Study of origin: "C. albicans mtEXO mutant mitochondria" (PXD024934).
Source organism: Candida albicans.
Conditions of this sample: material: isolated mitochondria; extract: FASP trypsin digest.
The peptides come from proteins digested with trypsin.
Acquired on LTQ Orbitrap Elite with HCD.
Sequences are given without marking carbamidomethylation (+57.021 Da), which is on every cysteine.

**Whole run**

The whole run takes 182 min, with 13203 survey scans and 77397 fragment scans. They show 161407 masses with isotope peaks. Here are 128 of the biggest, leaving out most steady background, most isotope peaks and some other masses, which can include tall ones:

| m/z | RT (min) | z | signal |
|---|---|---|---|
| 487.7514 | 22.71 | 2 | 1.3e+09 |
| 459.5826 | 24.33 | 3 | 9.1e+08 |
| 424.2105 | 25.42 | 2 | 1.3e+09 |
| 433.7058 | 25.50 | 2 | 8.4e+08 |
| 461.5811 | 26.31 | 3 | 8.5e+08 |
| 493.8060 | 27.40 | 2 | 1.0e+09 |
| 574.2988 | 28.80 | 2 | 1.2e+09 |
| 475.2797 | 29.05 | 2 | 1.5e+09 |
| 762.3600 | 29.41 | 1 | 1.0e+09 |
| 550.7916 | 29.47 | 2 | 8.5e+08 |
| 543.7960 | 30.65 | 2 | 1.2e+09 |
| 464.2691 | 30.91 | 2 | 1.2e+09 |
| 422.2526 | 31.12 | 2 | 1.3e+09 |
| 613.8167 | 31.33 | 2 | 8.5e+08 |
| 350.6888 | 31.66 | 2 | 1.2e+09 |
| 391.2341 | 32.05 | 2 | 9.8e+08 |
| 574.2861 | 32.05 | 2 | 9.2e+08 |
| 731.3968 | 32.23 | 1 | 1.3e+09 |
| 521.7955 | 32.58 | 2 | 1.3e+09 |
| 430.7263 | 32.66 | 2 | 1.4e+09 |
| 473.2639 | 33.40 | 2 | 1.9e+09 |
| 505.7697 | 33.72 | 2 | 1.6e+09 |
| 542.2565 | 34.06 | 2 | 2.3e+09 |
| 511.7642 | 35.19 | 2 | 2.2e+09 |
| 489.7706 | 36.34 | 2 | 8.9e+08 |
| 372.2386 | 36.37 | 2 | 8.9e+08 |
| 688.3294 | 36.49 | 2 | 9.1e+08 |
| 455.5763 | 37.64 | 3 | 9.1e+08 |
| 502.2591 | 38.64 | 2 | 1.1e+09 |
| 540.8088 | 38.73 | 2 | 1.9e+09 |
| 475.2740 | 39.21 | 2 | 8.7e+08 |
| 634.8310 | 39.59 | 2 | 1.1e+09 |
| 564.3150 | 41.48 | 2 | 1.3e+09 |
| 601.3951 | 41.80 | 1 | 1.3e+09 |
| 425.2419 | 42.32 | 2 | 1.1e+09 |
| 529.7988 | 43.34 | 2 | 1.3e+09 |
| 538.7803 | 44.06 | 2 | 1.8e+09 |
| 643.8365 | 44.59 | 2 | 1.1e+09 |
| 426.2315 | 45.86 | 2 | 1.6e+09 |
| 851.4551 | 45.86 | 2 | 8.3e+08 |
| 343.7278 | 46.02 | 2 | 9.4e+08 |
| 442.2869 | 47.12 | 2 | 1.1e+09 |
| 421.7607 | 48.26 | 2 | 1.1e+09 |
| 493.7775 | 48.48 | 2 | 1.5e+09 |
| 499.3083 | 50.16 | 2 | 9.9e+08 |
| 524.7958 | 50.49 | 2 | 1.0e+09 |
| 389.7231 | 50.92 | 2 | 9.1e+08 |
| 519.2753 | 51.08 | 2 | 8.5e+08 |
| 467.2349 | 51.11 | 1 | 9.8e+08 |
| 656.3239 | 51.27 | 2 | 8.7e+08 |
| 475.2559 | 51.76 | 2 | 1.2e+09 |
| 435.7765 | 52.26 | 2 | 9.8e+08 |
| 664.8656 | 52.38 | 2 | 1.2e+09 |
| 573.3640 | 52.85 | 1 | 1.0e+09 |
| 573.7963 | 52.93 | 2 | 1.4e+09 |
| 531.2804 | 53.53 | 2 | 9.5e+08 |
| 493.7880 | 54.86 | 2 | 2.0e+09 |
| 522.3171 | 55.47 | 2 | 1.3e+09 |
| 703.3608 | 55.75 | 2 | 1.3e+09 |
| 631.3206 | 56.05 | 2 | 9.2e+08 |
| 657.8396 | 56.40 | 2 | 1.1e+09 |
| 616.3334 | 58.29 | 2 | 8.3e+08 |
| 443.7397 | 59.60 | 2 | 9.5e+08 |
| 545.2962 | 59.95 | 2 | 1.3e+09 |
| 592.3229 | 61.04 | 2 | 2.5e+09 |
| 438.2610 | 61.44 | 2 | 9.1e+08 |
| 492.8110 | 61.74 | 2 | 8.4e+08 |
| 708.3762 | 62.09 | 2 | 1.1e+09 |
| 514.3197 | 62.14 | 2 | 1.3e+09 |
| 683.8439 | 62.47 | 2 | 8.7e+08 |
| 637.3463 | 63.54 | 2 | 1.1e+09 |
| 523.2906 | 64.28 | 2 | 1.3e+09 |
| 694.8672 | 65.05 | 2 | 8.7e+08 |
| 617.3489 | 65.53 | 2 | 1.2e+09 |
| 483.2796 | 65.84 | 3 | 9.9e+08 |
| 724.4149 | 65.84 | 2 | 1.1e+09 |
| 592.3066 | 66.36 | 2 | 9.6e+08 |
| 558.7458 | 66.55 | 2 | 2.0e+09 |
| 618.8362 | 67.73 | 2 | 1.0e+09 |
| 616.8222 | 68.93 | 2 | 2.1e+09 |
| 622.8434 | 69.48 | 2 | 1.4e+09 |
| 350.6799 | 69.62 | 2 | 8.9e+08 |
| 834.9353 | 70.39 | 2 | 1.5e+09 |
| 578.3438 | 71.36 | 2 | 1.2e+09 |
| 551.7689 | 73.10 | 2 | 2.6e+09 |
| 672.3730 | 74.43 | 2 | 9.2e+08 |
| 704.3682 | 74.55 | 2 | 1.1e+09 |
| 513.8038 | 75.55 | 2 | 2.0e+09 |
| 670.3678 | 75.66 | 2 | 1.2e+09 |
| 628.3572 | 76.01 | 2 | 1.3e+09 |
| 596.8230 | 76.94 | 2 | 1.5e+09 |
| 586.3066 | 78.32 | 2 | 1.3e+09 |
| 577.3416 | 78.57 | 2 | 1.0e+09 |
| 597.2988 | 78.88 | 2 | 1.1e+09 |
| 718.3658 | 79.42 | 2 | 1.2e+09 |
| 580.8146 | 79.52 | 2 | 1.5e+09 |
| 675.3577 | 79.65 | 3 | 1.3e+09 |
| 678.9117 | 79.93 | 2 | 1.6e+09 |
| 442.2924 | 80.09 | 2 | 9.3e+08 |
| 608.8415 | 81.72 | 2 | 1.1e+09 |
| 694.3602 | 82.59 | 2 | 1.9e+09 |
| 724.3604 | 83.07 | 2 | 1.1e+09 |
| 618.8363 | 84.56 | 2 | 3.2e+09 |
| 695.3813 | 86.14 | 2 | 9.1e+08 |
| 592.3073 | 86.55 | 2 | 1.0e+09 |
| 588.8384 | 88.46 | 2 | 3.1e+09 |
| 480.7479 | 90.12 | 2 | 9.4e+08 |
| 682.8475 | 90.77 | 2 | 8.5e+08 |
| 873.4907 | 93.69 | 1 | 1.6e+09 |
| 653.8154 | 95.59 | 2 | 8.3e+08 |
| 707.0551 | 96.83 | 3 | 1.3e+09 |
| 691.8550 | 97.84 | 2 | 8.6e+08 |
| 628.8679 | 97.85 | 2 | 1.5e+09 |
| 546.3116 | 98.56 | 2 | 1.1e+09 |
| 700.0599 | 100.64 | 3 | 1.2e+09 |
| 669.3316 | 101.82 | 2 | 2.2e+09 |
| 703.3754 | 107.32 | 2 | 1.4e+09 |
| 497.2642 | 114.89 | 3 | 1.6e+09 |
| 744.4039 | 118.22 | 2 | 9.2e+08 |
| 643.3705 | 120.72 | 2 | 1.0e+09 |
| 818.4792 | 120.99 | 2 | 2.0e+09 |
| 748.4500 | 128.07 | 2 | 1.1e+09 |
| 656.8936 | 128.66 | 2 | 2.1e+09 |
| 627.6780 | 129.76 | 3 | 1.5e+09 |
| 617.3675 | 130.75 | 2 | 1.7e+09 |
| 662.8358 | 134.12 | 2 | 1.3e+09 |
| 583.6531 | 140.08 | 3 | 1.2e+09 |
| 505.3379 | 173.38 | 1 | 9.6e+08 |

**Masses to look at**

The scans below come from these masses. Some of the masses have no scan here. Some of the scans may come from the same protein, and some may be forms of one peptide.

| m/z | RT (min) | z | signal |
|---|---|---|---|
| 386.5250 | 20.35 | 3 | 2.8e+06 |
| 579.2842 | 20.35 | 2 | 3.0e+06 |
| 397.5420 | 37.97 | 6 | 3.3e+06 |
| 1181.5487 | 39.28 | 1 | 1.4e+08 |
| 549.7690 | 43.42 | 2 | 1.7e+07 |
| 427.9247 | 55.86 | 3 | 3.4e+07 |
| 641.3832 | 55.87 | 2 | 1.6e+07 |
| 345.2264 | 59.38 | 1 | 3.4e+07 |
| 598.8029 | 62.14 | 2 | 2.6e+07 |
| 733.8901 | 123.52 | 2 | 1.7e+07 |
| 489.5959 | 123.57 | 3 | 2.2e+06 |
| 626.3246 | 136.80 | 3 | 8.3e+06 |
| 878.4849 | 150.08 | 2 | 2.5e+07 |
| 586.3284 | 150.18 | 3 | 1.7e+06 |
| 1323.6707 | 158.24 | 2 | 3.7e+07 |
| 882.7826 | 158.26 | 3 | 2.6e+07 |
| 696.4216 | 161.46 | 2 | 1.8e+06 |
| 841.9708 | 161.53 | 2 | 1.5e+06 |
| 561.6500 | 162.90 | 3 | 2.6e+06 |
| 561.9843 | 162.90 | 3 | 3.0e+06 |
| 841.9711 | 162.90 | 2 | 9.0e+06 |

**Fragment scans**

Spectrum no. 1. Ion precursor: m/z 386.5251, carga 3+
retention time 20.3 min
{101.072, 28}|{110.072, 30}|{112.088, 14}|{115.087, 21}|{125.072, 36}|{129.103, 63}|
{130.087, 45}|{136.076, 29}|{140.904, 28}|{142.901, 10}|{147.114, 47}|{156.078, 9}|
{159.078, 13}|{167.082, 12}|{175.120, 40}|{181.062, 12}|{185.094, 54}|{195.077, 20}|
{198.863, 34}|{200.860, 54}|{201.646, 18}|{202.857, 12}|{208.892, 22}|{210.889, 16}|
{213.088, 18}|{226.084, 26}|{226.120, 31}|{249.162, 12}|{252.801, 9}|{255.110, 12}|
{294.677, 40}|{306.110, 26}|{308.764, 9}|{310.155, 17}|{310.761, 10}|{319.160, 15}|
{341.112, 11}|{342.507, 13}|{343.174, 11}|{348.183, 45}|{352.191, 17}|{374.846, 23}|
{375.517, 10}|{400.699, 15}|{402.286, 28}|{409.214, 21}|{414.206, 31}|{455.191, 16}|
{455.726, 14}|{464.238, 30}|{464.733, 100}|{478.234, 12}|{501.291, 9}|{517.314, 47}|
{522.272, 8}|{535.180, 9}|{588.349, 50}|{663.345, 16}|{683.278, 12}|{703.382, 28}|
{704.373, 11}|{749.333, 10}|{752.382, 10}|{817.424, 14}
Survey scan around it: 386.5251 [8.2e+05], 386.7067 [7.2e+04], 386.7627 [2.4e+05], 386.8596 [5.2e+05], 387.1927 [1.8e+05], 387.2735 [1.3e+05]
Explained peaks: 101.072: imm Q, 112.088: imm R-NH3, 129.103: y1-H2O, 130.087: y1-NH3, 147.114: y1, 185.094: a2, 195.077: b2-H2O, 201.646: y3++, 213.088: b2, 226.120: internal-PQ, 294.677: y5++, 343.174: internal-ADR, 348.183: y9+++, 352.191: y6++, 400.699: y7-NH3++, 402.286: y3, 409.214: y7++, 455.191: b4, 464.238: y8-H2O++, 464.733: y8-NH3++, 517.314: y4, 588.349: y5, 703.382: y6, 817.424: y7
Candidates: {"DPQNDADRVK": "confident, 99%"}

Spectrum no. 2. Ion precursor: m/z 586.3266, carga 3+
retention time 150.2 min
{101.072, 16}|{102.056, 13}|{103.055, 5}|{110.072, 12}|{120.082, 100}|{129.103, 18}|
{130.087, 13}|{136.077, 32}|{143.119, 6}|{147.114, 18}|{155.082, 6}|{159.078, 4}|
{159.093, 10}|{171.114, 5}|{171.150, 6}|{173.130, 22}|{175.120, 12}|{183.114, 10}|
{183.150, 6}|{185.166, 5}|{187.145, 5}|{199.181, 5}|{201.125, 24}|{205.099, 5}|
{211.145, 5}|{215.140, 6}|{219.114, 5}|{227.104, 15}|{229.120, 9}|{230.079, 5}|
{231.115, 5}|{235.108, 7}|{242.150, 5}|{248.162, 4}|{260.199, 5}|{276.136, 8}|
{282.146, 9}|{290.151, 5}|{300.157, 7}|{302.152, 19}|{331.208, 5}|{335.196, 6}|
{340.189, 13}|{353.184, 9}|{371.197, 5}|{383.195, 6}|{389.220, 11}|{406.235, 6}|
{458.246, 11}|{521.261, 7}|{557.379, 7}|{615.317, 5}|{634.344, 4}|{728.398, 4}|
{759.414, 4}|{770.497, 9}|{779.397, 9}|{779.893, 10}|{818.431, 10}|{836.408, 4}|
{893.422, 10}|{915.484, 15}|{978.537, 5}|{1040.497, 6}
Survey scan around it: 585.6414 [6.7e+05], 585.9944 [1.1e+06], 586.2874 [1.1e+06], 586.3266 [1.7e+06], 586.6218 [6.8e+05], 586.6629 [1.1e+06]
Explained peaks: 101.072: a1, 102.056: imm E, 120.082: imm F, 129.103: y1-H2O, 130.087: y1-NH3, 147.114: y1, 201.125: y4-NH3++, 260.199: y2, 276.136: b2, 340.189: internal-LPE, 383.195: internal-PGLD, 389.220: b3, 458.246: y9++, 615.317: b5, 728.398: b6, 818.431: y8, 915.484: y9, 978.537: b9-NH3
Candidates: {"QFLPELLPGLDDSALK via the M+1 peak": "confident, 99%"}

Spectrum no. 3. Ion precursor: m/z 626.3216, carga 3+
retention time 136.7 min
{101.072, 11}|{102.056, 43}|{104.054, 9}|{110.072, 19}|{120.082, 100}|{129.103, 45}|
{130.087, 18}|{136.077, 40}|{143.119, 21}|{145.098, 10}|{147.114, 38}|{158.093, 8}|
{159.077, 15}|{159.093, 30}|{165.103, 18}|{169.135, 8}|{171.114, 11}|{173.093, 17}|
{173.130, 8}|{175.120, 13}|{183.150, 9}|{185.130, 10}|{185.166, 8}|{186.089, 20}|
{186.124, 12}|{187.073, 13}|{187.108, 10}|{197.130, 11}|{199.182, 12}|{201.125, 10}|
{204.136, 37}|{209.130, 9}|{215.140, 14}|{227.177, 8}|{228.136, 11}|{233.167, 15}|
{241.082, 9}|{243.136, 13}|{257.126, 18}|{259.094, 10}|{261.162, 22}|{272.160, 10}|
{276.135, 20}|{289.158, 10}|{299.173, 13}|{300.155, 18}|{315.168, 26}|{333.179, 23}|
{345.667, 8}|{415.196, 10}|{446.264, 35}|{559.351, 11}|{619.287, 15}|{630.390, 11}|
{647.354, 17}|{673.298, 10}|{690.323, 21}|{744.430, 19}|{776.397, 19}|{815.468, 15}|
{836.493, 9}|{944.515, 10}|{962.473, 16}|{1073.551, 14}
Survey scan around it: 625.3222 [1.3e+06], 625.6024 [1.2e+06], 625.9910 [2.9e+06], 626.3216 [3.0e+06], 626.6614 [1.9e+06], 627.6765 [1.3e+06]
Explained peaks: 101.072: imm Q, 102.056: imm E, 120.082: imm F, 129.103: y1-H2O, 130.087: y1-NH3, 147.114: y1, 186.124: y2-H2O, 187.108: y2-NH3, 204.136: y2, 257.126: internal-AAN, 276.135: b2, 299.173: internal-NAL, 300.155: internal-IEG, 315.168: y3-H2O, 333.179: y3, 446.264: y4, 559.351: y5, 619.287: b6, 630.390: y6, 673.298: b7-NH3, 690.323: b7, 744.430: y7, 815.468: y8, 944.515: y9, 1073.551: y10
Candidates: {"FQSAANALEEANAIIEGK via the M+1 peak": "confident, 99%"}

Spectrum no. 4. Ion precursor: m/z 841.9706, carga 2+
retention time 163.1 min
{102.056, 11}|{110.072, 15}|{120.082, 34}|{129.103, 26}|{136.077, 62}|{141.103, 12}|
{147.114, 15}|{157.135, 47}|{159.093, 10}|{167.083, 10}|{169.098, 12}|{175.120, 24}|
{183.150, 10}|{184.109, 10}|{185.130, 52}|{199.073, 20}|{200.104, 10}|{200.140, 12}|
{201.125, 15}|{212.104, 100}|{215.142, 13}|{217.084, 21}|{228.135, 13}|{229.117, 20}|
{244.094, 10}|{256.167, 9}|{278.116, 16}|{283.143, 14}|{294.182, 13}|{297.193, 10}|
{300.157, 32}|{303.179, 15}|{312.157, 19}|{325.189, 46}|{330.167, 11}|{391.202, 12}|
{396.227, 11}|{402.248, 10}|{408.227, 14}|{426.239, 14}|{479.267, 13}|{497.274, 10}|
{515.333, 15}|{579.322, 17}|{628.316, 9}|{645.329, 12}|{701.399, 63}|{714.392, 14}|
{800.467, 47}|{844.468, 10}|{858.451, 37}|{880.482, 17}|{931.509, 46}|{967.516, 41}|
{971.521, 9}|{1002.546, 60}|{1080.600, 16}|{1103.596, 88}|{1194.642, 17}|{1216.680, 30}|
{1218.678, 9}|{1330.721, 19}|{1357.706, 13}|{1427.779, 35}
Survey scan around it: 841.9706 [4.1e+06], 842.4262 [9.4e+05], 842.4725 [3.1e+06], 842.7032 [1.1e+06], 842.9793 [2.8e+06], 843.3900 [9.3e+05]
Explained peaks: 102.056: imm E, 157.135: a2, 175.120: y1, 185.130: b2, 228.135: internal-VGA, 256.167: b3, 283.143: internal-APN, 300.157: internal-GEL, 303.179: y3, 325.189: internal-PNL, 396.227: internal-IAPN, 402.248: y4, 426.239: internal-PNLT, 497.274: internal-PNLTA, 515.333: y5, 628.316: internal-PNLTAM, 701.399: y7, 714.392: y14++, 800.467: y8, 931.509: y9, 1002.546: y10, 1103.596: y11, 1216.680: y12, 1330.721: y13, 1427.779: y14
Candidates: {"AIAPNLTAMVGELVGAR": "confident, 99%"}

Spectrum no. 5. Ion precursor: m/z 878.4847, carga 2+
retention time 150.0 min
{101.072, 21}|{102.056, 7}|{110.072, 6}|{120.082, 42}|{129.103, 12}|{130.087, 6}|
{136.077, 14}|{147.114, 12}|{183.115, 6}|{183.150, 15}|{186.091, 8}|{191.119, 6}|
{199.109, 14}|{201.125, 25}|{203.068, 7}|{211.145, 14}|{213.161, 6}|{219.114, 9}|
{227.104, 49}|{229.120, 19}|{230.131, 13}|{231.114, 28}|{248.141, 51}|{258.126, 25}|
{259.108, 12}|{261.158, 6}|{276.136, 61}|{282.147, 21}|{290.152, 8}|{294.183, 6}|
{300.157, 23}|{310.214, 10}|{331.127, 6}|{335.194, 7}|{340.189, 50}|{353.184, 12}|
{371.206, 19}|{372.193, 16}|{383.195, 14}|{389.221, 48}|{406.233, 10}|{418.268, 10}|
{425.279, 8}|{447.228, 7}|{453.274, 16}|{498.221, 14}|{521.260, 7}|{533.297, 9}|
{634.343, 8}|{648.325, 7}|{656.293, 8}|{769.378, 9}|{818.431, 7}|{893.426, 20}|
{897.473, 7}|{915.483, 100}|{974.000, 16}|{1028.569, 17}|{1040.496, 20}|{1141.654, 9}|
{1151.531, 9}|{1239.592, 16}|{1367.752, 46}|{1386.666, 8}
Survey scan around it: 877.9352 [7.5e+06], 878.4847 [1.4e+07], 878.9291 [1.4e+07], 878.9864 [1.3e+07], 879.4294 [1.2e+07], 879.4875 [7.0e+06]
Explained peaks: 101.072: a1, 102.056: imm E, 120.082: imm F, 129.103: y1-H2O, 130.087: y1-NH3, 147.114: y1, 183.150: internal-LP-CO, 199.109: internal-PE-CO, 201.125: internal-LD-CO, 203.068: internal-DS, 211.145: internal-LP, 227.104: internal-PE, 229.120: internal-LD, 248.141: a2, 258.126: b2-H2O, 259.108: b2-NH3, 276.136: b2, 340.189: internal-LPE, 371.206: b3-H2O, 372.193: b3-NH3, 383.195: internal-PGLD, 389.221: b3, 418.268: y4, 453.274: internal-LPEL, 498.221: internal-PGLDD, 533.297: y5, 648.325: y6, 818.431: y8, 897.473: y9-H2O, 915.483: y9, 1028.569: y10, 1141.654: y11, 1367.752: y13
Candidates: {"QFLPELLPGLDDSALK": "confident, 99%"}

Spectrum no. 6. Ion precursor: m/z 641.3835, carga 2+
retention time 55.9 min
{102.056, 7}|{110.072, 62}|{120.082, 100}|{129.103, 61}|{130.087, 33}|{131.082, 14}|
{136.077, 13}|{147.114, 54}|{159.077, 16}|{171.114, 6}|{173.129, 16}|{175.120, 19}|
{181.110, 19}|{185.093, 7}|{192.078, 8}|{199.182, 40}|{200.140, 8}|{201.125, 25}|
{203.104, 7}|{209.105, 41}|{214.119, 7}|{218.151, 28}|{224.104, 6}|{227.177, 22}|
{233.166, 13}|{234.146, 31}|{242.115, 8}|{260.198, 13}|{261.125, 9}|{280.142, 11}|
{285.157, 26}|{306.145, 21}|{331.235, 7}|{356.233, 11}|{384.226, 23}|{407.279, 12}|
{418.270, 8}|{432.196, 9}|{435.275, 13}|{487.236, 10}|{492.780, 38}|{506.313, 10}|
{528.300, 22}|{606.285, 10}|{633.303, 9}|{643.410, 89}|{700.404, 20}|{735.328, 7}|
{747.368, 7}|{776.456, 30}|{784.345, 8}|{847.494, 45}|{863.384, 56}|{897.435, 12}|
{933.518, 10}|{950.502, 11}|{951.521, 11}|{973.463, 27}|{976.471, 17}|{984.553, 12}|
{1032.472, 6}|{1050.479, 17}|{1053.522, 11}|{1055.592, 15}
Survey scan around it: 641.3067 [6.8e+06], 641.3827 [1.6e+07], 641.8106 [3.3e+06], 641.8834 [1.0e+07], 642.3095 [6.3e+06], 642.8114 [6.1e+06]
Explained peaks: 110.072: imm H, 129.103: y1-H2O, 130.087: y1-NH3, 147.114: y1, 199.182: a2, 200.140: y2-H2O, 201.125: y2-NH3, 218.151: y2, 227.177: b2, 280.142: internal-AHA, 331.235: y3, 407.279: a4, 418.270: y4, 435.275: b4, 492.780: y10++, 506.313: b5, 528.300: y11++, 776.456: y8, 847.494: y9, 933.518: b10-H2O, 984.553: y10, 1055.592: y11
Candidates: {"LIAHAGSLTSLAK": "confident, 99%"}

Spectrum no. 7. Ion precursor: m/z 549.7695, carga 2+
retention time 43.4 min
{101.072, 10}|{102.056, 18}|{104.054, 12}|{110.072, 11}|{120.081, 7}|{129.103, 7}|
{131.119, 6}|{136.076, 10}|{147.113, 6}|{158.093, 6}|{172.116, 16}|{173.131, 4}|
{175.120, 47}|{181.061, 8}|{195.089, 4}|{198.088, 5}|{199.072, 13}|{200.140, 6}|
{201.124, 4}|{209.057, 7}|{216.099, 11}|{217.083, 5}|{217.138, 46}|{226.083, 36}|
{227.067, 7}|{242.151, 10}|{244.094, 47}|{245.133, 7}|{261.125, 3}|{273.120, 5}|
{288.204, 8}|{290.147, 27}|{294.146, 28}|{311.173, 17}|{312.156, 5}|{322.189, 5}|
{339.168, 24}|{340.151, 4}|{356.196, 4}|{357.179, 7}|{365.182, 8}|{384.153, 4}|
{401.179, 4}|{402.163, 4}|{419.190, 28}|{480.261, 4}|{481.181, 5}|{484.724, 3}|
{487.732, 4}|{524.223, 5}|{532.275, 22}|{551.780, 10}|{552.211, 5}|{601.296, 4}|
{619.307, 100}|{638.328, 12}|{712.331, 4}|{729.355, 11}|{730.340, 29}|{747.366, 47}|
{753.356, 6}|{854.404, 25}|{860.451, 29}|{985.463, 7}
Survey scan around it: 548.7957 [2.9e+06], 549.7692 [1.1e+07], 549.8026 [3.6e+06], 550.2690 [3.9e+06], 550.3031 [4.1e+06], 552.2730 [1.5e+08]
Explained peaks: 104.054: imm M, 136.076: imm Y, 158.093: y1-NH3, 175.120: y1, 217.138: a2, 245.133: b2, 419.190: y8-NH3++, 480.261: y4, 638.328: y6, 753.356: y7, 854.404: y8
Candidates: {"MITDSAAYAR": "confident, 99%"}

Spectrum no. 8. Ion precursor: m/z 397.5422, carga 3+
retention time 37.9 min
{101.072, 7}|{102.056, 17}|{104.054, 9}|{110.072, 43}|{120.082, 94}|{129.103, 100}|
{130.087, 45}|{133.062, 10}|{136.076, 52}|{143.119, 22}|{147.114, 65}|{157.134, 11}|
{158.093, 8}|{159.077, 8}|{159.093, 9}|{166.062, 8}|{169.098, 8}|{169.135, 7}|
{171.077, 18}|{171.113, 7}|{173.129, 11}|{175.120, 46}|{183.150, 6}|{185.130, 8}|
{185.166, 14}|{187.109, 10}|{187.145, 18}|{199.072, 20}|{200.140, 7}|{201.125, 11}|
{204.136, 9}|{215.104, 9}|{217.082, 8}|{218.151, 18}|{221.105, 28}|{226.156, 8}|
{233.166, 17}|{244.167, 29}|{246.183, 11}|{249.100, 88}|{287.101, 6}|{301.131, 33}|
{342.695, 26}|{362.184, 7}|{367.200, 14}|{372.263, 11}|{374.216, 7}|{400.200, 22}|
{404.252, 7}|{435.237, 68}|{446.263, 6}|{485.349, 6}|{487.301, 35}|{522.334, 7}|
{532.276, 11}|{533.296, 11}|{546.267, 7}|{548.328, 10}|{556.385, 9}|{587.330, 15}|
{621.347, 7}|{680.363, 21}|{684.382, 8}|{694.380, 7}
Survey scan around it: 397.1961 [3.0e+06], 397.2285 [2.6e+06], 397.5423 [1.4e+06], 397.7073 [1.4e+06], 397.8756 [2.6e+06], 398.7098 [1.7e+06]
Explained peaks: 102.056: imm E, 120.082: imm F, 129.103: y1-H2O, 130.087: y1-NH3, 147.114: y1, 226.156: y2-H2O, 244.167: y2, 372.263: y3, 485.349: y4, 556.385: y5
Candidates: {"NEDEFAIKPK": "probable, 90%"}

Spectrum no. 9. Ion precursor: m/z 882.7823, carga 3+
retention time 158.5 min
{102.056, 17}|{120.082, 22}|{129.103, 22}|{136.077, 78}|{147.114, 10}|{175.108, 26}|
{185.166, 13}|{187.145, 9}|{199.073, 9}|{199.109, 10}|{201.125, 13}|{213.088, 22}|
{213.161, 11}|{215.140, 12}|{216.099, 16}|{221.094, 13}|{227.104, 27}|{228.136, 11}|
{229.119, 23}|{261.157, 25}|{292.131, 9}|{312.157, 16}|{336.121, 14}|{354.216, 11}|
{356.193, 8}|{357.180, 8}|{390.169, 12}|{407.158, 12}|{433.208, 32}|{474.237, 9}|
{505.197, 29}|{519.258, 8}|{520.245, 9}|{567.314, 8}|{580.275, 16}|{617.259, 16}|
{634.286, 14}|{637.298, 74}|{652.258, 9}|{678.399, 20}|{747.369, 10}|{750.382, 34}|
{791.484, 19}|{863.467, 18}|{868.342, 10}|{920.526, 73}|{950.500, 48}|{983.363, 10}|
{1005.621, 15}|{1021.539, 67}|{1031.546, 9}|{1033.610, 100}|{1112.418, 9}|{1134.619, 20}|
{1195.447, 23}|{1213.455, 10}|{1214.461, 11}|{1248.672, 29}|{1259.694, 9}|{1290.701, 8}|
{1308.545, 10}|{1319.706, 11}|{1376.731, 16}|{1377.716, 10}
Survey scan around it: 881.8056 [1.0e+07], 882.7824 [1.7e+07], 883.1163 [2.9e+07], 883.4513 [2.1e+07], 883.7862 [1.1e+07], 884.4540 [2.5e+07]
Explained peaks: 102.056: imm E, 120.082: imm F, 136.077: imm Y, 175.108: y2, 354.216: b4, 357.180: internal-NLE, 390.169: internal-PEY, 505.197: internal-PEYD, 567.314: internal-PLNLE, 678.399: b7, 791.484: b8, 920.526: b9, 1005.621: a10, 1033.610: b10
Candidates: {"KGPAPLNLEIPEYDFTDDETLLVG": "probable, 90%"}

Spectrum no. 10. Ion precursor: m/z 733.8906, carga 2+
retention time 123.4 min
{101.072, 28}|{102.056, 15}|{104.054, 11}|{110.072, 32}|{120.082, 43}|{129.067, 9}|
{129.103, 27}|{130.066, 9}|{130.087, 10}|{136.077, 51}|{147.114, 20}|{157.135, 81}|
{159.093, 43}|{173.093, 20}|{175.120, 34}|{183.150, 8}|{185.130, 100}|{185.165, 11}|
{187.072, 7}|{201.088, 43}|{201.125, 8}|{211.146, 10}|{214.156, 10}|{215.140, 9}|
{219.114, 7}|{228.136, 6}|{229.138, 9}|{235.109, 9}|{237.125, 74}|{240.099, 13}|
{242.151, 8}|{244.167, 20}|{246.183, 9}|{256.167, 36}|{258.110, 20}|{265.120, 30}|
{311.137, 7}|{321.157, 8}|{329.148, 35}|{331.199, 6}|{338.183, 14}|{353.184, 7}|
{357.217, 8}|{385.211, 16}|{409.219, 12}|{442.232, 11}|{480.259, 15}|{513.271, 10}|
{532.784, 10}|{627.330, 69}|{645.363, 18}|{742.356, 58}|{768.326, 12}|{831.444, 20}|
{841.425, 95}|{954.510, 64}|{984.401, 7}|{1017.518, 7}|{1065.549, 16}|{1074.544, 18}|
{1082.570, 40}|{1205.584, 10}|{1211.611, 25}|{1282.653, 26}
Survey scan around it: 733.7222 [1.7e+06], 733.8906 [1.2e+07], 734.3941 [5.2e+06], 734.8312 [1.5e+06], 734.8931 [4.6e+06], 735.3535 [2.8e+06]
Explained peaks: 101.072: imm Q, 102.056: imm E, 120.082: imm F, 136.077: imm Y, 157.135: a2, 173.093: internal-AE-CO, 175.120: y1, 185.130: b2, 201.088: internal-AE, 214.156: internal-QI-CO, 219.114: internal-FA, 235.109: internal-AY, 240.099: internal-EQ-H2O, 242.151: internal-QI, 256.167: b3, 258.110: internal-EQ, 311.137: internal-AEQ-H2O, 321.157: y2-NH3, 329.148: internal-AEQ, 338.183: y2, 357.217: a4, 385.211: b4, 409.219: y3, 442.232: internal-LAEQ, 480.259: y4, 513.271: b5, 532.784: y9-H2O++, 627.330: y5, 742.356: y6, 841.425: y7, 954.510: y8, 1065.549: y9-NH3, 1082.570: y9, 1211.611: y10, 1282.653: y11
Candidates: {"ALAEQIVDFAAYR": "confident, 99%"}

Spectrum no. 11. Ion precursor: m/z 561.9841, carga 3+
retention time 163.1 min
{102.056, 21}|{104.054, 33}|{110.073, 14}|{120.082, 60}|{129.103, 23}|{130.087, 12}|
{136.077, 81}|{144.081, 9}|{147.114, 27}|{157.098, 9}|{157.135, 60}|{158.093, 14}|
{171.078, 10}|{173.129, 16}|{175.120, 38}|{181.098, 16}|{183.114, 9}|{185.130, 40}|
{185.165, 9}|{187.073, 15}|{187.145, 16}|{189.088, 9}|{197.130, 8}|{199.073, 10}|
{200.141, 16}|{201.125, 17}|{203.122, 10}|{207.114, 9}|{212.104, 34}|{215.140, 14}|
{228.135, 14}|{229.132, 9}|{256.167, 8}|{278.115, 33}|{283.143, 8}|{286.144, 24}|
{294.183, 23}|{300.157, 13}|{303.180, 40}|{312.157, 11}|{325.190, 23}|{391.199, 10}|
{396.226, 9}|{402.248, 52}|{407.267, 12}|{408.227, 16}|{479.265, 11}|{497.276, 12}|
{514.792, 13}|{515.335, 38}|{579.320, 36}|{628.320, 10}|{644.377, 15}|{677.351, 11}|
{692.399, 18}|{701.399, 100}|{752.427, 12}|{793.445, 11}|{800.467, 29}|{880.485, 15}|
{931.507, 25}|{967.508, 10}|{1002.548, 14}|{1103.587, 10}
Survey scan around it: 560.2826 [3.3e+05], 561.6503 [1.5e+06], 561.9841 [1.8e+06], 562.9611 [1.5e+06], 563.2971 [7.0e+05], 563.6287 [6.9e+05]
Explained peaks: 102.056: imm E, 104.054: imm M, 157.135: a2, 158.093: y1-NH3, 175.120: y1, 185.130: b2, 228.135: internal-VGA, 229.132: y2-NH3, 256.167: b3, 283.143: internal-APN, 286.144: internal-VGE, 300.157: internal-GEL, 303.180: y3, 325.190: internal-PNL, 396.226: internal-IAPN, 402.248: y4, 497.276: internal-PNLTA, 515.335: y5, 628.320: internal-PNLTAM, 644.377: y6, 701.399: y7, 800.467: y8, 931.507: y9, 1002.548: y10, 1103.587: y11
Candidates: {"AIAPNLTAMVGELVGAR via the M+1 peak": "confident, 99%"}

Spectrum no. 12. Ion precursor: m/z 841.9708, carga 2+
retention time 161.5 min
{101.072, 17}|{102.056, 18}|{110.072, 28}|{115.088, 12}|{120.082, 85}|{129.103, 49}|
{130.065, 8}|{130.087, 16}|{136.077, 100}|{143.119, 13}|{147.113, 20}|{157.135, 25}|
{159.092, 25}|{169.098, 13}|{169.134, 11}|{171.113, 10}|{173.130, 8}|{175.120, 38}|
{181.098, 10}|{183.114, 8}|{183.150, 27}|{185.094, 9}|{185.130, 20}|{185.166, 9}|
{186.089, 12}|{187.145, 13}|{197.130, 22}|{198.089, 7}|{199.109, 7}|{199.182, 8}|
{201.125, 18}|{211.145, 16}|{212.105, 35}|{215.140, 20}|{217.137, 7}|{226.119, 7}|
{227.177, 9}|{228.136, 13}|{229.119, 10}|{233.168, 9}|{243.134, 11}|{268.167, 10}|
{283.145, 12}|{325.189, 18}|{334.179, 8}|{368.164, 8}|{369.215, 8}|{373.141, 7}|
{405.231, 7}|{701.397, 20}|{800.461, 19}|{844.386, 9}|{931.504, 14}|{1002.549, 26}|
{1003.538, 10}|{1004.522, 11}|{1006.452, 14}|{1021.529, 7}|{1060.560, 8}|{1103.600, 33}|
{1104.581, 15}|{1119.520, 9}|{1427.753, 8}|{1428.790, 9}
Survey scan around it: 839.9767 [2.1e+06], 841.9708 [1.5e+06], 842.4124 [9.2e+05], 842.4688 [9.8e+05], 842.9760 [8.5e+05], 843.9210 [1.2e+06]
The same precursor as scan 4, but 2 min earlier. Recurring here: scan 4's b2, y1, y7, y8, y9, y10, y11 and y14.
Explained peaks: 102.056: imm E, 157.135: a2, 175.120: y1, 185.130: b2, 701.397: y7, 800.461: y8, 931.504: y9, 1002.549: y10, 1103.600: y11, 1427.753: y14
Candidates: {"AIAPNLTAMVGELVGAR": "confident, 99%"}

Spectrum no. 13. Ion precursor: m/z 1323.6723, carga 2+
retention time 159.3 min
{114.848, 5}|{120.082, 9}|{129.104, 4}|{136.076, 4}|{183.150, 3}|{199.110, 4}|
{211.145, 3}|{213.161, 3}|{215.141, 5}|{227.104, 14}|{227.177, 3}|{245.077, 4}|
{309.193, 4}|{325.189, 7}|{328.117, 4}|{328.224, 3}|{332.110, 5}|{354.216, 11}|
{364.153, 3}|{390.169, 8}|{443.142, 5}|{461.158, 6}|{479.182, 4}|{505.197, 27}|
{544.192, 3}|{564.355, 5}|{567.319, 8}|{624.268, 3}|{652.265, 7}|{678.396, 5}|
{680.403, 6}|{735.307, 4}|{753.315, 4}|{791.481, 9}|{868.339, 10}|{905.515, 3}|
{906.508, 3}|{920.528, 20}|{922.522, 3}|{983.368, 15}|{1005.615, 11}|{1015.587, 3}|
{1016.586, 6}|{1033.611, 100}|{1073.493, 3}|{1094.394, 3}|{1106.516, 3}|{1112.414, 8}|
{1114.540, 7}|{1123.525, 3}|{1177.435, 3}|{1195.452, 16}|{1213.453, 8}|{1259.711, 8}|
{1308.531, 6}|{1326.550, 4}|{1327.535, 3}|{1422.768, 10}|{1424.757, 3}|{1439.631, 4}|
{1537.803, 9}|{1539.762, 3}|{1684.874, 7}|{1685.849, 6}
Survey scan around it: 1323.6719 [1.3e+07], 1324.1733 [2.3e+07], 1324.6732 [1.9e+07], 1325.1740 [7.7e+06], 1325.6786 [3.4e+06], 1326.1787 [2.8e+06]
The same neutral mass as scan 9, at another charge. Shared peaks include that scan's b4, b7, b8, b9 and b10.
Explained peaks: 120.082: imm F, 136.076: imm Y, 183.150: internal-PL-CO, 199.110: internal-PE-CO, 211.145: internal-PL, 213.161: internal-LV, 215.141: internal-TL, 227.104: internal-PE, 227.177: internal-LL, 245.077: internal-DE, 325.189: internal-PLN, 328.224: internal-TLL, 332.110: internal-TDD, 354.216: b4, 364.153: internal-DFT, 390.169: internal-PEY, 461.158: internal-TDDE, 479.182: internal-DFTD, 505.197: internal-PEYD, 564.355: b6, 567.319: internal-PLNLE, 652.265: internal-PEYDF, 678.396: b7, 680.403: internal-PLNLEI, 753.315: internal-PEYDFT, 791.481: b8, 920.528: b9, 1005.615: a10, 1015.587: b10-H2O, 1016.586: b10-NH3, 1033.611: b10, 1114.540: b20-H2O++, 1123.525: b20++, 1259.711: b12, 1422.768: b13, 1537.803: b14, 1684.874: b15
Candidates: {"KGPAPLNLEIPEYDFTDDETLLVG": "probable, 90%"}

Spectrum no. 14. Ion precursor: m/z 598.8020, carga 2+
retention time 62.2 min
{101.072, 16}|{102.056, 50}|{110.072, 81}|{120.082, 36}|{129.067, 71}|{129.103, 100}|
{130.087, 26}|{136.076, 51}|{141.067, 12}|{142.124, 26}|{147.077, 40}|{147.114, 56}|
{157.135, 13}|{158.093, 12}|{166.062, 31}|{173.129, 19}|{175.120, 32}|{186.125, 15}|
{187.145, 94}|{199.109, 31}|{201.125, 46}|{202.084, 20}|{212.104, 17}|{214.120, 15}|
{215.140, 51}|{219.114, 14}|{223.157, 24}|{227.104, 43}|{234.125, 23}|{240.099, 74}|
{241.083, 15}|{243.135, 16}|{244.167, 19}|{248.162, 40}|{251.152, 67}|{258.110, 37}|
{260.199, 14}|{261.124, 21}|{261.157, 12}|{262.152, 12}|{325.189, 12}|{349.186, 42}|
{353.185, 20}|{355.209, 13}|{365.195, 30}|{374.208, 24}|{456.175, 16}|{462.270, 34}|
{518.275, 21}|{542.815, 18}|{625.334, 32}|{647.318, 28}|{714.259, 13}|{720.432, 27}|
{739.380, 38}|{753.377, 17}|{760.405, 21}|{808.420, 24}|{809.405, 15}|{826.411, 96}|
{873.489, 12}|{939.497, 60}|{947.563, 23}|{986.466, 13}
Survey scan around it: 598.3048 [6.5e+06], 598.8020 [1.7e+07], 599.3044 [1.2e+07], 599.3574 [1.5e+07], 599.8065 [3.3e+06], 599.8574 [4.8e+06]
Explained peaks: 101.072: imm Q, 102.056: a1, 136.076: imm Y, 158.093: y1-NH3, 175.120: y1, 240.099: b2-H2O, 241.083: b2-NH3, 258.110: b2, 262.152: y2, 349.186: y3, 353.185: b3-H2O, 462.270: y4, 625.334: y5, 739.380: y6, 826.411: y7, 939.497: y8
Candidates: {"EQLSNYLSSR": "confident, 99%"}

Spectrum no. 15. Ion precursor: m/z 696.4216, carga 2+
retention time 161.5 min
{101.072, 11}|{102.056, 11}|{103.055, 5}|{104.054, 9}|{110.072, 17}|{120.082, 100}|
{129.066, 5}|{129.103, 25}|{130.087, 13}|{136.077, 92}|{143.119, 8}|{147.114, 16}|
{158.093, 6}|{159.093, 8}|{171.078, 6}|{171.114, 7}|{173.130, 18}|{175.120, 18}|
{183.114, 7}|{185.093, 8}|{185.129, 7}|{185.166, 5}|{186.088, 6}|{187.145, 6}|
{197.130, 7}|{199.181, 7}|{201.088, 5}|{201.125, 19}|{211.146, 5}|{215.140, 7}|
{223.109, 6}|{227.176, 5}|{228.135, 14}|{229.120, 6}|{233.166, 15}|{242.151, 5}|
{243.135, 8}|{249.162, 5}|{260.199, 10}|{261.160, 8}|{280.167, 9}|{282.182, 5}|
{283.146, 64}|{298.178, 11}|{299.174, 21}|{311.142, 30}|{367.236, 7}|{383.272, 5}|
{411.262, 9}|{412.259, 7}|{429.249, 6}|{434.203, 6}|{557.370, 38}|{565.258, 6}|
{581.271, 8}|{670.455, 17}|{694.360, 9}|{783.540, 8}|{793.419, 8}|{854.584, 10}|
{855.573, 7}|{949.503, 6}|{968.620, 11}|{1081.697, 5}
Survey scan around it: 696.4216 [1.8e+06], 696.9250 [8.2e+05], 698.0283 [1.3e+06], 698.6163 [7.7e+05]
Explained peaks: 120.082: imm F, 129.103: y1-H2O, 130.087: y1-NH3, 136.077: imm Y, 147.114: y1, 158.093: internal-NA-CO, 173.130: internal-SL-CO, 183.114: internal-SL-H2O, 185.093: internal-PS, 185.129: internal-AI, 186.088: internal-NA, 199.181: internal-IL-CO, 201.125: internal-SL, 211.146: internal-LP, 227.176: internal-IL, 228.135: internal-IN, 233.166: internal-FI-CO, 260.199: y2, 261.160: internal-FI, 280.167: internal-LPS-H2O, 283.146: a2, 298.178: internal-LPS, 299.174: internal-INA, 311.142: b2, 383.272: y7-H2O++, 411.262: internal-ILPS, 412.259: internal-INAI, 557.370: y5, 670.455: y6, 783.540: y7, 854.584: y8, 968.620: y9, 1081.697: y10
Candidates: {"YFINAILPSLLK": "confident, 99%"}

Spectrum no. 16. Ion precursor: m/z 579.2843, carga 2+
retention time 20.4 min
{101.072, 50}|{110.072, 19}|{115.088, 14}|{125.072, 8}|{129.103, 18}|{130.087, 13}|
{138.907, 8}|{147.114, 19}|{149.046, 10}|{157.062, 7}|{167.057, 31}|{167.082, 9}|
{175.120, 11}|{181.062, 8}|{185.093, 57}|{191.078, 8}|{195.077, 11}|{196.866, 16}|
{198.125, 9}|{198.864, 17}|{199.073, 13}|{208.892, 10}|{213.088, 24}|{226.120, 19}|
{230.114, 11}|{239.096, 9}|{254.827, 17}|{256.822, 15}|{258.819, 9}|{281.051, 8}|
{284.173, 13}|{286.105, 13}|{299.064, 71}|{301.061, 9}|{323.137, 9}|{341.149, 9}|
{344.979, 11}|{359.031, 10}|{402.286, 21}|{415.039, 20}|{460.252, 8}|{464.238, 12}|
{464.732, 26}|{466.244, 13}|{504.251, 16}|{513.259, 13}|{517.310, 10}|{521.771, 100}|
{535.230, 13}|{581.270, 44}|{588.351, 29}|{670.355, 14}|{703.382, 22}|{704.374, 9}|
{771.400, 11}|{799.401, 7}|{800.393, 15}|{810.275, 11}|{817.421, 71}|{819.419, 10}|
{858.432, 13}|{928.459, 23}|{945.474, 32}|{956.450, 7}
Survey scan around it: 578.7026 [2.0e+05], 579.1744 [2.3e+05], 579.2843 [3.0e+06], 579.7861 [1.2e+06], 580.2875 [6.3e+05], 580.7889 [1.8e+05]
The same neutral mass as scan 1, in a different charge state and at about the same time. Recurring here: scan 1's b2, y1, y3, y4, y5, y6 and y7.
Explained peaks: 101.072: imm Q, 129.103: y1-H2O, 130.087: y1-NH3, 147.114: y1, 185.093: a2, 195.077: b2-H2O, 198.125: internal-PQ-CO, 213.088: b2, 226.120: internal-PQ, 323.137: b3-H2O, 341.149: b3, 402.286: y3, 464.238: y8-H2O++, 464.732: y8-NH3++, 513.259: y9-NH3++, 517.310: y4, 521.771: y9++, 588.351: y5, 703.382: y6, 799.401: y7-H2O, 800.393: y7-NH3, 817.421: y7, 928.459: y8-NH3, 945.474: y8
Candidates: {"DPQNDADRVK": "confident, 99%"}

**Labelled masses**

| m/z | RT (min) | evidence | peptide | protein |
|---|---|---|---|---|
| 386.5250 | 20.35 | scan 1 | DPQNDADRVK | RIP1 |
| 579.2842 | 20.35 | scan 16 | DPQNDADRVK | RIP1 |
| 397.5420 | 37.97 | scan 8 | NEDEFAIKPK | - |
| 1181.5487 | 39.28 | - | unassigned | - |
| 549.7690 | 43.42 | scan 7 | MITDSAAYAR | NOP58 |
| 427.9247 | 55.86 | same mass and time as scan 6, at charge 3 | LIAHAGSLTSLAK | NOP58 |
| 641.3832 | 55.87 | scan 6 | LIAHAGSLTSLAK | NOP58 |
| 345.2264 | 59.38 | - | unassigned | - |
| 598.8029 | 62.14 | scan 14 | EQLSNYLSSR | NOP58 |
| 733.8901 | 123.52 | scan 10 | ALAEQIVDFAAYR | NOP58 |
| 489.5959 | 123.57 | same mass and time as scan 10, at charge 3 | ALAEQIVDFAAYR | NOP58 |
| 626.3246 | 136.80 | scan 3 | FQSAANALEEANAIIEGK via the M+1 peak | NOP58 |
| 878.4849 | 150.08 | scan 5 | QFLPELLPGLDDSALK | NOP58 |
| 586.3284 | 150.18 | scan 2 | QFLPELLPGLDDSALK via the M+1 peak | NOP58 |
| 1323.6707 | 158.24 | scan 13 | KGPAPLNLEIPEYDFTDDETLLVG | RIP1 |
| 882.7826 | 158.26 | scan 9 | KGPAPLNLEIPEYDFTDDETLLVG | RIP1 |
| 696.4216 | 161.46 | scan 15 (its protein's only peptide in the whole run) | YFINAILPSLLK | UTP25 (rests on one peptide) |
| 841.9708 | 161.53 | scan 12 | AIAPNLTAMVGELVGAR | NOP58 |
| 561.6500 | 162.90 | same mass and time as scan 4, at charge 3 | AIAPNLTAMVGELVGAR | NOP58 |
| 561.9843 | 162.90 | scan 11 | AIAPNLTAMVGELVGAR via the M+1 peak | NOP58 |
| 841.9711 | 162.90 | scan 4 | AIAPNLTAMVGELVGAR | NOP58 |

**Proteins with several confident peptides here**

- Scans 1, 9, 13 and 16: 2 peptides of Cytochrome b-c1 complex subunit Rieske, mitochondrial (RIP1, A0A1D8PJX3). These scans cover residues 136-145 and 190-213 of its 213 residues.
- Scans 2, 3, 4, 5, 6, 7, 10, 11, 12 and 14: 7 peptides of Nucleolar protein 58 (NOP58, Q59S06). These scans cover residues 50-67, 122-137, 198-207, 257-279 and 282-311 of its 516 residues.